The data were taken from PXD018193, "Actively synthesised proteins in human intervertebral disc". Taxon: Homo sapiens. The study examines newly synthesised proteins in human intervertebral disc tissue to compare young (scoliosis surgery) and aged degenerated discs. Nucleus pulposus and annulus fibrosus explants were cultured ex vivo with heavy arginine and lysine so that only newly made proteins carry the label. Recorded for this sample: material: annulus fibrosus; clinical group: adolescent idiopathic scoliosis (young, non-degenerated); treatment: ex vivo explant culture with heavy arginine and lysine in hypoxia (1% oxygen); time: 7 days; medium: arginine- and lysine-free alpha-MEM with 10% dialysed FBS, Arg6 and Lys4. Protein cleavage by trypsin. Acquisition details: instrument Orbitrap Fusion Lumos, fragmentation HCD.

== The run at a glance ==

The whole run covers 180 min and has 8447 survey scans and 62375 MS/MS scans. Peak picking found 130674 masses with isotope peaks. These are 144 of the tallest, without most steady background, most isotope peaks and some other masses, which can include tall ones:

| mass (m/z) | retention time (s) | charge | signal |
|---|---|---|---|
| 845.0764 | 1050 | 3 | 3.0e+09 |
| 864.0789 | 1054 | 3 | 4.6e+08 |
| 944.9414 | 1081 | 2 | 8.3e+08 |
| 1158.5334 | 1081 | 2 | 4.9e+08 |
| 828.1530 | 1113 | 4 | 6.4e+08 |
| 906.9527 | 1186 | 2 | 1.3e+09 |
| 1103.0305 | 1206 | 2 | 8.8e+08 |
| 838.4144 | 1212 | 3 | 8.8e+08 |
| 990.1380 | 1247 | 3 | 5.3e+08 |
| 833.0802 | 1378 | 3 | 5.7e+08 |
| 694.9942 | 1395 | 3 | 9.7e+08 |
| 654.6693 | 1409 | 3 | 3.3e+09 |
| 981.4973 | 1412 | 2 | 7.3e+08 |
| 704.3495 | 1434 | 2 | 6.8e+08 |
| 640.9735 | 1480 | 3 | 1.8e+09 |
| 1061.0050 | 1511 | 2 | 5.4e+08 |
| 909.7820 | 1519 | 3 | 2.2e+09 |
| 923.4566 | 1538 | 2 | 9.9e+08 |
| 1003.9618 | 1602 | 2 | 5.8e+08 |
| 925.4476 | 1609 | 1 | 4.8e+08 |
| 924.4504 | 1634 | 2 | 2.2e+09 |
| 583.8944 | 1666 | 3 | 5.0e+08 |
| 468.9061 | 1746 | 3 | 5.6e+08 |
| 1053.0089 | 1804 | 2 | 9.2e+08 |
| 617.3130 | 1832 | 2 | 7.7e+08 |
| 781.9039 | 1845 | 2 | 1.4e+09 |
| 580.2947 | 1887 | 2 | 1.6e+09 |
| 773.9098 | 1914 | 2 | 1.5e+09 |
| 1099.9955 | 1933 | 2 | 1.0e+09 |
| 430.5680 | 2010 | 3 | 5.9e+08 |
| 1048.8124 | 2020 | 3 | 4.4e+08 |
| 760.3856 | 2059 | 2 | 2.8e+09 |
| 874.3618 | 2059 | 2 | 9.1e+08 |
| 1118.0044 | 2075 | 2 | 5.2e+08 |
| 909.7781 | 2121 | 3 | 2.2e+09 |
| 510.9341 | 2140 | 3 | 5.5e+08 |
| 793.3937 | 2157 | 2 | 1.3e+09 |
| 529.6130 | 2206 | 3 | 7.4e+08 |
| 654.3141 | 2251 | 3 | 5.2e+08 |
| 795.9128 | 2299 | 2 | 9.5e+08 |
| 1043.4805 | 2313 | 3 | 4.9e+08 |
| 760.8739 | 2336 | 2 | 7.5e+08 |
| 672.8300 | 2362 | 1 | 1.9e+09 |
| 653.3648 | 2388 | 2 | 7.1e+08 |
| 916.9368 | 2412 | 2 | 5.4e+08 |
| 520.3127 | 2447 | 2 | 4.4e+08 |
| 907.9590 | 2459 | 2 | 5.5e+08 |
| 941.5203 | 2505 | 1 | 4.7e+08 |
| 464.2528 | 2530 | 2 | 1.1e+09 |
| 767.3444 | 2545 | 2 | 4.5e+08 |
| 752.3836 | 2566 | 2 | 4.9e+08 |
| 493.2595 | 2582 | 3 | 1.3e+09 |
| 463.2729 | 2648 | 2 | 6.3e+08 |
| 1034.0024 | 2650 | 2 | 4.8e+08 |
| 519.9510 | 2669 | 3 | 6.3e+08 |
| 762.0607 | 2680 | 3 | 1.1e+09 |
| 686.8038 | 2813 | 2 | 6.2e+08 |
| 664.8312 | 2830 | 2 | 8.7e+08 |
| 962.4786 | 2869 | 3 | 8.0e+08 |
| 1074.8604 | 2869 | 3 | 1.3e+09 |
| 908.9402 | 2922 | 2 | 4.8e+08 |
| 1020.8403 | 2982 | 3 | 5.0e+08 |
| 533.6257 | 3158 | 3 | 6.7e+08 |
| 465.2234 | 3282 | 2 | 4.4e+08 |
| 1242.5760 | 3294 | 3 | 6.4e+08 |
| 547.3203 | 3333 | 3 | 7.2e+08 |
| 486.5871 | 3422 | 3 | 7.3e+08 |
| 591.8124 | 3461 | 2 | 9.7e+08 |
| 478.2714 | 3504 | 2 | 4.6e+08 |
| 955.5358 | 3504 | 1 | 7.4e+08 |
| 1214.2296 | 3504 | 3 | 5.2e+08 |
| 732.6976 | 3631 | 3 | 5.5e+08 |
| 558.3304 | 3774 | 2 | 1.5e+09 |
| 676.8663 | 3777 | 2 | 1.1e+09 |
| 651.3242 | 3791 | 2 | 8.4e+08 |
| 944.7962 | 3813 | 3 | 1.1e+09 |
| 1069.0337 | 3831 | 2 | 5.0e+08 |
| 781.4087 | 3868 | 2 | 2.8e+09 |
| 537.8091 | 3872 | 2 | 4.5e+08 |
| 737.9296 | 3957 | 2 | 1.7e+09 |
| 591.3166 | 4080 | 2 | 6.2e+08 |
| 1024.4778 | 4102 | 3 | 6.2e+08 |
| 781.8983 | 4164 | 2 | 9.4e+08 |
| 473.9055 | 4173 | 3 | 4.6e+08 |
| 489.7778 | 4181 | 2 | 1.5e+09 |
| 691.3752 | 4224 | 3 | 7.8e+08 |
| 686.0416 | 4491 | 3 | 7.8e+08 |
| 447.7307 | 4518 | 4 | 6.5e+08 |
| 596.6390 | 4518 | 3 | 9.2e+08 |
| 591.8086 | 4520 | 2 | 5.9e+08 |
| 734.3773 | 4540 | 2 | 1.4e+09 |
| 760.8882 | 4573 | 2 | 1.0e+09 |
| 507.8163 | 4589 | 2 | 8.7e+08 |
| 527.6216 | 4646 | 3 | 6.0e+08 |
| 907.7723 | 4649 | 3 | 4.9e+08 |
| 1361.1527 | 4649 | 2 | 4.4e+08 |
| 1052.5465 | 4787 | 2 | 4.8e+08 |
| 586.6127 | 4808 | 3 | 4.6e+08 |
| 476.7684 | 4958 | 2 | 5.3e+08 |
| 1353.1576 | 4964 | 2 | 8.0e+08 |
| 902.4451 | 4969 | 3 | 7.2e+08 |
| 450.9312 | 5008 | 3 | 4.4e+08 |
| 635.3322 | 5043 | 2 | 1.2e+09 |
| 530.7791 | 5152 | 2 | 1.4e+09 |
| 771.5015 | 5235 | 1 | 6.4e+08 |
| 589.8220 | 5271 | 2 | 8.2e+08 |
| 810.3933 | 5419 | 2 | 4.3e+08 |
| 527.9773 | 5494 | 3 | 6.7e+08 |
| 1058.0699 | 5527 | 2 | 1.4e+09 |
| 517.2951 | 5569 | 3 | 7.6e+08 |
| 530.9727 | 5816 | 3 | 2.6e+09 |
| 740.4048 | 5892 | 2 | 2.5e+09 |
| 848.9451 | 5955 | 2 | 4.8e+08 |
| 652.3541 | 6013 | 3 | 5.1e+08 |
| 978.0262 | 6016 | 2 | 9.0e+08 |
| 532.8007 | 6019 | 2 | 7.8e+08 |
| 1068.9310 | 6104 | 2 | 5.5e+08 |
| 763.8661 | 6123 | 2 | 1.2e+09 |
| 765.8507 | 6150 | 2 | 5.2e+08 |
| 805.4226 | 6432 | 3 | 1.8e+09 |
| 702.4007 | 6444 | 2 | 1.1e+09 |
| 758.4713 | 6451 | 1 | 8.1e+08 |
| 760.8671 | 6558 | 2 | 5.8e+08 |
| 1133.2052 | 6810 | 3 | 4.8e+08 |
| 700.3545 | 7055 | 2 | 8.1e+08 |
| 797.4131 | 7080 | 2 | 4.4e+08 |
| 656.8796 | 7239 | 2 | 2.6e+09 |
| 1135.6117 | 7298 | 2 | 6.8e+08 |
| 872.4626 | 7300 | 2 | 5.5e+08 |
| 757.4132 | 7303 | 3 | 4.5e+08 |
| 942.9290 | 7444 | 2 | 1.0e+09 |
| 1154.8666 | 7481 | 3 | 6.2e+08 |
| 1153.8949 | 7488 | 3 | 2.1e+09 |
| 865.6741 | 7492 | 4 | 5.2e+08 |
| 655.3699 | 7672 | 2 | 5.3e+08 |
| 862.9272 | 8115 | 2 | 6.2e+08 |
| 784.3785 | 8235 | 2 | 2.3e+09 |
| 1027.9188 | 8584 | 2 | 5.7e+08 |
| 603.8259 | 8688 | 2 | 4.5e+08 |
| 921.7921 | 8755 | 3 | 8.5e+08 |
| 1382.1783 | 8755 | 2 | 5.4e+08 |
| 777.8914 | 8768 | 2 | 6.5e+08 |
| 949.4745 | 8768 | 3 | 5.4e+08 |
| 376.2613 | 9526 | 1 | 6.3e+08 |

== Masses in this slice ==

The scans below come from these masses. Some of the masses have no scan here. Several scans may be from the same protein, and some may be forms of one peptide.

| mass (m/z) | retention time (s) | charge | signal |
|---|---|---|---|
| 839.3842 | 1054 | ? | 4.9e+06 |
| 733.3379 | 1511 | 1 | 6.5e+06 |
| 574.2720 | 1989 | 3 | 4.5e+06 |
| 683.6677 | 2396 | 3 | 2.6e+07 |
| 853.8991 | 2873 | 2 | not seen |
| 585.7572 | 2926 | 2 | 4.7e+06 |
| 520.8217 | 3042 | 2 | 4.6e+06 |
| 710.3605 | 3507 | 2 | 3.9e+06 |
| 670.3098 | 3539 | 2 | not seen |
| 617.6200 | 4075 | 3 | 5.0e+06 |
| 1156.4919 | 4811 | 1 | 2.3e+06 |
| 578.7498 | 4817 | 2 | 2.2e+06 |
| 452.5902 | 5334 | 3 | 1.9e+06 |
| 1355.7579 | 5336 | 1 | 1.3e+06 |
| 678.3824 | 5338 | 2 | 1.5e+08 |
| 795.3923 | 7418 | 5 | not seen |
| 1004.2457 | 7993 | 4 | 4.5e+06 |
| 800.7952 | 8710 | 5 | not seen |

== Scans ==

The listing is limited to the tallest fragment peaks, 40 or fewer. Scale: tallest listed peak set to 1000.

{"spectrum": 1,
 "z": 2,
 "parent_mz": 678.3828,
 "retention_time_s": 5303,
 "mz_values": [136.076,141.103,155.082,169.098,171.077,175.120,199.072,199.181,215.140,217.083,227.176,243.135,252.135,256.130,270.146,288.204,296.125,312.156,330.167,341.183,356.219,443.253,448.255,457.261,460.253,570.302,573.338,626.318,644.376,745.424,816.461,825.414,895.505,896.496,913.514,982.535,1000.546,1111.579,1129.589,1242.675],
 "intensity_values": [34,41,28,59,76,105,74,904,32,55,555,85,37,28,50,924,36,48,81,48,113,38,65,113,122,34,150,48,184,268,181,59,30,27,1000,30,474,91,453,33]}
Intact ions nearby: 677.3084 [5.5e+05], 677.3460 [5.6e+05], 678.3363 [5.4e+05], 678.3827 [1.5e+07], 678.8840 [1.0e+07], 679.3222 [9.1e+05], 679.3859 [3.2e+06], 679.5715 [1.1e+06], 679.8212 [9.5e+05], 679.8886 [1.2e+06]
Top hit: LLESPATALGDIR, 99%
Peak assignments:
  175.120 y(1)
  288.204 y(2)
  460.253 y(4)
  573.338 y(5)
  644.376 y(6)
  745.424 y(7)
  816.461 y(8)
  913.514 y(9)
  457.261 y(9)^2
  1000.546 y(10)
  1129.589 y(11)
  1242.675 y(12)
  227.176 b(2)
  356.219 b(3)
  443.253 b(4)
  895.505 y(9)-H2O
  448.255 y(9)-H2O^2
  982.535 y(10)-H2O
  1111.579 y(11)-H2O
  199.181 a(2)
  141.103 internal PA-CO
  169.098 internal PA
  199.072 internal ES-H2O
  215.140 internal LE-CO
  217.083 internal ES
  243.135 internal LE
  252.135 internal PAT-H2O
  256.130 internal SPA
  270.146 internal PAT
  312.156 internal LES-H2O
  330.167 internal LES
  341.183 internal PATA

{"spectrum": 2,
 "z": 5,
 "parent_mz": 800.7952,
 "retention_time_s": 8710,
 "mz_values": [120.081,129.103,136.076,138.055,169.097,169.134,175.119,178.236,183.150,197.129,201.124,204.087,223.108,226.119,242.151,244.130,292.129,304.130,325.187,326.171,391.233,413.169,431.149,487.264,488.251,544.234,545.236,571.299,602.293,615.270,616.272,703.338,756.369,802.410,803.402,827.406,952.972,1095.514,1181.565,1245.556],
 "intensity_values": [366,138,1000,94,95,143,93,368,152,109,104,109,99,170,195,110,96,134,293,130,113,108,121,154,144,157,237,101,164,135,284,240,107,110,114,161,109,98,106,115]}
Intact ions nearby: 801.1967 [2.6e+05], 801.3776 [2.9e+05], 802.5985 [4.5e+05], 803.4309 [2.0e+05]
Top hit: [+43.0058]-HPPPVPAEDPAAFSMLAPLDPLGHNYGVYTVTDQSPR, 40%
Peak assignments:
  175.119 y(1)
  487.264 y(4)
  602.293 y(5)
  703.338 y(6)
  802.410 y(7)
  571.299 b(5)
  326.171 internal PLD
  391.233 internal PPPV
  413.169 internal PAED
  120.081 imm(F)
  136.076 imm(Y)

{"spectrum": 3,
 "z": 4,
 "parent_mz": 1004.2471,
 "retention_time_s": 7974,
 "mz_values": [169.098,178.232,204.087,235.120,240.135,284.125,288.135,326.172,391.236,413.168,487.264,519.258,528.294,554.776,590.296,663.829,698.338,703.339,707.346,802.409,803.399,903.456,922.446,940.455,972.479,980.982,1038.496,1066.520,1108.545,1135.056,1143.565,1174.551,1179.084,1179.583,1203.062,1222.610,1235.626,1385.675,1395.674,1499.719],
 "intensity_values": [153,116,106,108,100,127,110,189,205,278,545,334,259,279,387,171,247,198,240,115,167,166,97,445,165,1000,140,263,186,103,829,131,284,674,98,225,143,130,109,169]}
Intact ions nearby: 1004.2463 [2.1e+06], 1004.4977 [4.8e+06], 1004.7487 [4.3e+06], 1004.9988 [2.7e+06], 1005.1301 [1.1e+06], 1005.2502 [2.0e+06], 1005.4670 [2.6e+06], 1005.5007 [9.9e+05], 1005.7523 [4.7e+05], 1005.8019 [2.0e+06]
Top hit: HPPPVPAEDPAAFSMLAPLDPLGH[+57.0215]NYGVYTVTDQSPR, 70%
Peak assignments:
  487.264 y(4)
  703.339 y(6)
  802.409 y(7)
  903.456 y(8)
  1066.520 y(9)
  1222.610 y(11)
  1385.675 y(12)
  1499.719 y(13)
  980.982 y(17)^2
  1038.496 y(18)^2
  1143.565 y(20)^2
  1179.084 y(21)^2
  1235.626 y(22)^2
  235.120 b(2)
  528.294 b(5)
  940.455 b(9)
  519.258 b(10)^2
  1108.545 b(11)
  554.776 b(11)^2
  1179.583 b(12)
  590.296 b(12)^2
  663.829 b(13)^2
  707.346 b(14)^2
  1135.056 y(20)-NH3^2
  922.446 b(9)-H2O
  1395.674 b(14)-H2O
  698.338 b(14)-H2O^2
  169.098 internal PA
  240.135 internal PAA
  284.125 internal DPA
  326.172 internal PLD
  391.236 internal PPPV
  413.168 internal PAED

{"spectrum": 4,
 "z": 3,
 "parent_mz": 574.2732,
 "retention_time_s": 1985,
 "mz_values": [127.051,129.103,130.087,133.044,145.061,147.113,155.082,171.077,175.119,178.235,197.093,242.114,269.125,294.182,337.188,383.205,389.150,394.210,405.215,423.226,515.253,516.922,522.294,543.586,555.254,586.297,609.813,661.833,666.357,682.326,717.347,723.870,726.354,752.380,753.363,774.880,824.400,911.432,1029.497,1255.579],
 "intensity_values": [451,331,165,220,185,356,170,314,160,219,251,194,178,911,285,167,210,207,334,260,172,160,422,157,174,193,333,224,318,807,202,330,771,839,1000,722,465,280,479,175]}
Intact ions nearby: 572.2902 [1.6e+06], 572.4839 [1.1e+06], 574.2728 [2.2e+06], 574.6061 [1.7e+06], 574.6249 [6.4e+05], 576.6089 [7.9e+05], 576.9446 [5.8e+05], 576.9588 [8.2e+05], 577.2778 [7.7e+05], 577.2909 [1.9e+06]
Top hit: [+57.0215]-DPERPGTSAAC[+57.0215]VEFK, 85% or D[+57.0215]PERPGTSAAC[+57.0215]VEFK, 5%
Peak assignments, taking the likeliest candidate:
  147.113 y(1)
  294.182 y(2)
  423.226 y(3)
  522.294 y(4)
  682.326 y(5)
  753.363 y(6)
  824.400 y(7)
  911.432 y(8)
  661.833 y(12)^2
  726.354 y(13)^2
  774.880 y(14)^2
  516.922 y(14)^3
  555.254 b(4)
  129.103 y(1)-H2O
  130.087 y(1)-NH3
  405.215 y(3)-H2O
  717.347 y(13)-H2O^2
  269.125 b(4)-H2O^2
  145.061 a(1)
  242.114 a(2)
  155.082 internal PG
  383.205 internal PER
  389.150 internal C[+57.0215]VE
  133.044 imm(C(cam))

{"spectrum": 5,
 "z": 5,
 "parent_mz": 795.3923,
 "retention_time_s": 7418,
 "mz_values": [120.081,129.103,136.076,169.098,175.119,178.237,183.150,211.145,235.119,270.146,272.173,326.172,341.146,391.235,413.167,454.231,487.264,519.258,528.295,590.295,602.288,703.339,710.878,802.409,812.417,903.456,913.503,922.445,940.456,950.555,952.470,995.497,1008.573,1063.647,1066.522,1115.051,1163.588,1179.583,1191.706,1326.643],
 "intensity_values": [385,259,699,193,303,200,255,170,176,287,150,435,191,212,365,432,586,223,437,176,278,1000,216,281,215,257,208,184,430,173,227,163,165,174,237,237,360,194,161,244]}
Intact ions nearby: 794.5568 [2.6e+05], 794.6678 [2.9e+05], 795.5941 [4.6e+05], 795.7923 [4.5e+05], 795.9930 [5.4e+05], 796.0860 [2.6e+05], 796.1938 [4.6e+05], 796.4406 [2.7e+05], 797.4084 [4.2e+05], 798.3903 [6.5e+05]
Top hit: HPPPVPAEDPAAFSM[+15.9949]LAPLDPLGHNYGVYTVTDQSPR, 90%
Peak assignments:
  175.119 y(1)
  272.173 y(2)
  487.264 y(4)
  602.288 y(5)
  703.339 y(6)
  802.409 y(7)
  903.456 y(8)
  1066.522 y(9)
  952.470 y(17)^2
  1115.051 y(20)^2
  235.119 b(2)
  528.295 b(5)
  940.456 b(9)
  519.258 b(10)^2
  1179.583 b(12)
  590.295 b(12)^2
  1326.643 b(13)
  922.445 b(9)-H2O
  169.098 internal PA
  183.150 internal PL-CO
  211.145 internal PL
  326.172 internal PLD
  391.235 internal PPPV
  413.167 internal PAED
  120.081 imm(F)
  136.076 imm(Y)

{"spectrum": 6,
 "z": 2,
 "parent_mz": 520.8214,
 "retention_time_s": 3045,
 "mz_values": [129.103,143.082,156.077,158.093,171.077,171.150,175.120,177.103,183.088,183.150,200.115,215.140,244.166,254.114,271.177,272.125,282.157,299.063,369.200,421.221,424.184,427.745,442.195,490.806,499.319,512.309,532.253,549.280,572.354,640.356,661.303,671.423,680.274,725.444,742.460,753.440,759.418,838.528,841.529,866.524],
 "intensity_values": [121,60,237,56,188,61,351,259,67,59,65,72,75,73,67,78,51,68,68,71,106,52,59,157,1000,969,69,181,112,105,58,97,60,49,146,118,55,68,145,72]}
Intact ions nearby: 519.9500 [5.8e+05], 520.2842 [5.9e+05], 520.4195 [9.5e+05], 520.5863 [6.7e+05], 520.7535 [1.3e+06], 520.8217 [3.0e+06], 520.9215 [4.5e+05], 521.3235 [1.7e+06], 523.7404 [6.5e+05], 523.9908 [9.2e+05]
Top hit: [+43.0058]-RVAVNGLLR, 85%
Peak assignments:
  175.120 y(1)
  572.354 y(5)
  671.423 y(6)
  742.460 y(7)
  841.529 y(8)
  200.115 b(1)
  640.356 b(6)
  753.440 b(7)
  866.524 b(8)
  158.093 y(1)-NH3
  271.177 y(2)-NH3
  282.157 b(2)-NH3
  725.444 a(7)
  838.528 a(8)
  512.309 precursor-NH3^2

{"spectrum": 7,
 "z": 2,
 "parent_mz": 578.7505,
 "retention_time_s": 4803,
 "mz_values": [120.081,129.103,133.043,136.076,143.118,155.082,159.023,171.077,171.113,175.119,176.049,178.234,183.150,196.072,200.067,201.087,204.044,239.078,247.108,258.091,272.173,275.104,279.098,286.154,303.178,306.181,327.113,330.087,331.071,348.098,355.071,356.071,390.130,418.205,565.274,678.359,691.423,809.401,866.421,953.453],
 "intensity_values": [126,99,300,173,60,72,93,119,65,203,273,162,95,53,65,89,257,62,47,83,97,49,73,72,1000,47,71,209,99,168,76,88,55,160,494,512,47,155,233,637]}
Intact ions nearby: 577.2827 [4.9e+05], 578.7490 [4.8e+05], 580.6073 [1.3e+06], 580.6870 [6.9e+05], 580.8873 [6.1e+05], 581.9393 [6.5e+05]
Top hit: [+43.0058]-C[+57.0215]SGMLFDQR, 90%
Peak assignments:
  175.119 y(1)
  303.178 y(2)
  418.205 y(3)
  565.274 y(4)
  678.359 y(5)
  809.401 y(6)
  866.421 y(7)
  953.453 y(8)
  204.044 b(1)
  348.098 b(3)
  286.154 y(2)-NH3
  330.087 b(3)-H2O
  176.049 a(1)
  120.081 imm(F)
  133.043 imm(C(cam))

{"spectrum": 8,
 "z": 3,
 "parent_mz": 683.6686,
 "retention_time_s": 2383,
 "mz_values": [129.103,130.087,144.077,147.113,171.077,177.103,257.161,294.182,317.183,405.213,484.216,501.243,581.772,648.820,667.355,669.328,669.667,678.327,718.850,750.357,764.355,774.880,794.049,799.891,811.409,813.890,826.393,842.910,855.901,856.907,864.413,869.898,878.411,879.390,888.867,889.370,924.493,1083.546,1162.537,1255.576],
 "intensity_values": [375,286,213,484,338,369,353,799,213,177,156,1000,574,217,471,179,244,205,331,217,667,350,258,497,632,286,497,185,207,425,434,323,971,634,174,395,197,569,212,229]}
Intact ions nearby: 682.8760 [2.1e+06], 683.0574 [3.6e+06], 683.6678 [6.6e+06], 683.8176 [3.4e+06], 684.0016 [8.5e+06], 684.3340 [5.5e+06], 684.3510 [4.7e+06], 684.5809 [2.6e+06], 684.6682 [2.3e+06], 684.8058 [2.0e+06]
Top hit: [+43.0058]-SVRDPERPGTSAAC[+57.0215]VEFK, 35%
Peak assignments:
  147.113 y(1)
  294.182 y(2)
  774.880 y(14)^2
  501.243 b(4)
  648.820 b(12)^2
  764.355 b(14)^2
  813.890 b(15)^2
  878.411 b(16)^2
  129.103 y(1)-H2O
  130.087 y(1)-NH3
  405.213 y(3)-H2O
  484.216 b(4)-NH3
  869.898 b(16)-NH3^2

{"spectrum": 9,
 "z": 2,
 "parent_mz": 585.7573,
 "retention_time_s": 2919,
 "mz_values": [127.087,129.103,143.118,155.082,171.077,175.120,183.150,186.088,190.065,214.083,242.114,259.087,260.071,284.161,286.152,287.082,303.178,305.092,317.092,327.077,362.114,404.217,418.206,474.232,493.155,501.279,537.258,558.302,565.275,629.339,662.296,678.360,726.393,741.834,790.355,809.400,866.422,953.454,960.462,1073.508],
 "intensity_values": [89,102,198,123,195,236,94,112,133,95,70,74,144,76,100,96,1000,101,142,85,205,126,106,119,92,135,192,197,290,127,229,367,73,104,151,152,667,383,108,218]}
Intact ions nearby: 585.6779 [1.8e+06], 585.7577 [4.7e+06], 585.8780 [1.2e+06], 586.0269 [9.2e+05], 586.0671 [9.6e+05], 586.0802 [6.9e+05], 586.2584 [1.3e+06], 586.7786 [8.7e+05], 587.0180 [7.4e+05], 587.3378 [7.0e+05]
Compared with scan 7, this peptide measures about 14.01 Da heavier. The peaks in common include scan 7's y(1), y(2), y(3), y(4), y(5), y(6), y(7) and y(8). Shifted by that mass: that scan's b(3) to 362.114.
Top hit: [+57.0215]-C[+57.0215]SGMLFDQR, 90%
Peak assignments:
  175.120 y(1)
  303.178 y(2)
  418.206 y(3)
  565.275 y(4)
  678.360 y(5)
  809.400 y(6)
  866.422 y(7)
  953.454 y(8)
  305.092 b(2)
  362.114 b(3)
  493.155 b(4)
  286.152 y(2)-NH3
  287.082 b(2)-H2O
  190.065 a(1)

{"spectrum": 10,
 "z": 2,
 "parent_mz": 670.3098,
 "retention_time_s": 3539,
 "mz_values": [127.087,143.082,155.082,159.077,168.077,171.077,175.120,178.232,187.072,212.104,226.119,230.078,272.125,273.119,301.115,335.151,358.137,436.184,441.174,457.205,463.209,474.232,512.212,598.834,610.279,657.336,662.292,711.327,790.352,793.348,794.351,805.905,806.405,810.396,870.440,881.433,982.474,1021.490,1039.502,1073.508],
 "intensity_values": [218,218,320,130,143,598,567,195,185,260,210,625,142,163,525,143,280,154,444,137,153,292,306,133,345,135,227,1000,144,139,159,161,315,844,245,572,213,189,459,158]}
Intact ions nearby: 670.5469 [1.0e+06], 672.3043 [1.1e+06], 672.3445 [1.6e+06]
Top hit: [+43.0058]-ADAGTAVTFQC[+57.0215]R, 90%
Peak assignments:
  175.120 y(1)
  335.151 y(2)
  463.209 y(3)
  610.279 y(4)
  711.327 y(5)
  810.396 y(6)
  881.433 y(7)
  982.474 y(8)
  1039.502 y(9)
  230.078 b(2)
  301.115 b(3)
  358.137 b(4)
  1021.490 y(9)-H2O
  441.174 b(5)-H2O
  512.212 b(6)-H2O
  273.119 a(3)
  159.077 internal GT
  187.072 internal DA

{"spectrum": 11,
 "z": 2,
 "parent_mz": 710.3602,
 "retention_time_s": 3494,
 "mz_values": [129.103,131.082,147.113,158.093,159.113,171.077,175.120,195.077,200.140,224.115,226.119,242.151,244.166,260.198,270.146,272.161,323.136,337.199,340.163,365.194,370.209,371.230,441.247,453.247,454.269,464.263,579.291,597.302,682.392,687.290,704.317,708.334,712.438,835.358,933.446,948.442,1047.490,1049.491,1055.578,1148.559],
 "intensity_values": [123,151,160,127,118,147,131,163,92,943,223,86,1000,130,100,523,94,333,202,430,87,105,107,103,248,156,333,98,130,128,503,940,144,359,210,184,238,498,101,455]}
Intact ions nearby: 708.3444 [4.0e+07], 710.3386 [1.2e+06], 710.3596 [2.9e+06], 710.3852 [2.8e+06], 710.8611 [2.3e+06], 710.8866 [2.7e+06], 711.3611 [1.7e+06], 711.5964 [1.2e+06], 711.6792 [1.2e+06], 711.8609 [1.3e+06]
Top hit: [+57.0215]-TLVTIMPQGSC[+57.0215]R, 40%
Peak assignments:
  175.120 y(1)
  704.317 y(6)
  835.358 y(7)
  948.442 y(8)
  1049.491 y(9)
  1148.559 y(10)
  272.161 b(2)
  371.230 b(3)
  158.093 y(1)-NH3
  687.290 y(6)-NH3
  454.269 b(4)-H2O
  131.082 a(1)
  244.166 a(2)
  226.119 internal PQ

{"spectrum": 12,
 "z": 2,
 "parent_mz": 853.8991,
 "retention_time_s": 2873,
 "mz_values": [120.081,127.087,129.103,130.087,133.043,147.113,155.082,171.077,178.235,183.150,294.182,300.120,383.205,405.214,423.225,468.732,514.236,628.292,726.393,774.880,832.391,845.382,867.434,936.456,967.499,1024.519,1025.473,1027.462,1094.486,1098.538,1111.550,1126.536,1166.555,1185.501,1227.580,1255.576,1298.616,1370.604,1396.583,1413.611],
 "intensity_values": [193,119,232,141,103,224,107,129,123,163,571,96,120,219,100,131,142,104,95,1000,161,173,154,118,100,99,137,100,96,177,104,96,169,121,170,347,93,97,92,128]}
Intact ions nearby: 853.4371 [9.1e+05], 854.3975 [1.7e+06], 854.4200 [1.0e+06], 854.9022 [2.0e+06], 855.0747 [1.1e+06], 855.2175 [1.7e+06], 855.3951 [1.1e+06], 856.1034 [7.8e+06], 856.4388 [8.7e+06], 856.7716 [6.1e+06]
Compared with scan 4, the neutral mass is about 14.01 Da lighter. The peaks in common include scan 4's y(1), y(2), y(3) and y(14)^2.
Top hit: [+43.0058]-DPERPGTSAAC[+57.0215]VEFK, 90%
Peak assignments:
  147.113 y(1)
  294.182 y(2)
  423.225 y(3)
  1166.555 y(11)
  774.880 y(14)^2
  1025.473 b(10)
  1185.501 b(11)
  1413.611 b(13)
  129.103 y(1)-H2O
  130.087 y(1)-NH3
  405.214 y(3)-H2O
  1396.583 b(13)-NH3
  845.382 precursor-NH3^2
  127.087 internal PG-CO
  155.082 internal PG
  383.205 internal PER
  120.081 imm(F)
  133.043 imm(C(cam))

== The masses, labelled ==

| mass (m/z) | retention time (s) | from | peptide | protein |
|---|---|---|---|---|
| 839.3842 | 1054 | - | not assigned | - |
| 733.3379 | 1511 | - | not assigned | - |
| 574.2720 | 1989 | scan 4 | [+57.0215]-DPERPGTSAAC[+57.0215]VEFK (site uncertain) | CILP2 |
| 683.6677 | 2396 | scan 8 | [+43.0058]-SVRDPERPGTSAAC[+57.0215]VEFK (only a guess) | CILP2, if the peptide is right |
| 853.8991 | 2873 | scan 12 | [+43.0058]-DPERPGTSAAC[+57.0215]VEFK | CILP2 |
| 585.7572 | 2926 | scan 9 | [+57.0215]-C[+57.0215]SGMLFDQR | CILP2 |
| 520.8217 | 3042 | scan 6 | [+43.0058]-RVAVNGLLR | CILP2 |
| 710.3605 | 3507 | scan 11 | [+57.0215]-TLVTIMPQGSC[+57.0215]R (only a guess) | CILP2, if the peptide is right |
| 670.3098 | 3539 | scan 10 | [+43.0058]-ADAGTAVTFQC[+57.0215]R | CILP2 |
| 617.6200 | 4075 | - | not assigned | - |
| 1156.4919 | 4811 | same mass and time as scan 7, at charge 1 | [+43.0058]-C[+57.0215]SGMLFDQR | CILP2 |
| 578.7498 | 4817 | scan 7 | [+43.0058]-C[+57.0215]SGMLFDQR | CILP2 |
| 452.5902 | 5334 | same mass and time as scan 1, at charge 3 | LLESPATALGDIR | CILP2 |
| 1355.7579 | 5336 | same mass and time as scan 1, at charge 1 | LLESPATALGDIR | CILP2 |
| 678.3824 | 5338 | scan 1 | LLESPATALGDIR | CILP2 |
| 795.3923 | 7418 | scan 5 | HPPPVPAEDPAAFSM[+15.9949]LAPLDPLGHNYGVYTVTDQSPR | CILP2 |
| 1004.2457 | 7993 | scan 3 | HPPPVPAEDPAAFSMLAPLDPLGH[+57.0215]NYGVYTVTDQSPR (uncertain) | CILP2, if the peptide is right |
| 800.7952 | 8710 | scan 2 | [+43.0058]-HPPPVPAEDPAAFSMLAPLDPLGHNYGVYTVTDQSPR (only a guess) | CILP2, if the peptide is right |

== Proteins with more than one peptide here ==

- Scans 1, 4, 5, 6, 7, 9, 10 and 12: 6 peptides of Cartilage intermediate layer protein 2 (CILP2, Q8IUL8). These scans cover residues 980-1003, 1020-1028, 1034-1070, 1094-1105 and 1118-1130 of its 1156 residues. Scans 2, 3, 8 and 11 may belong here too.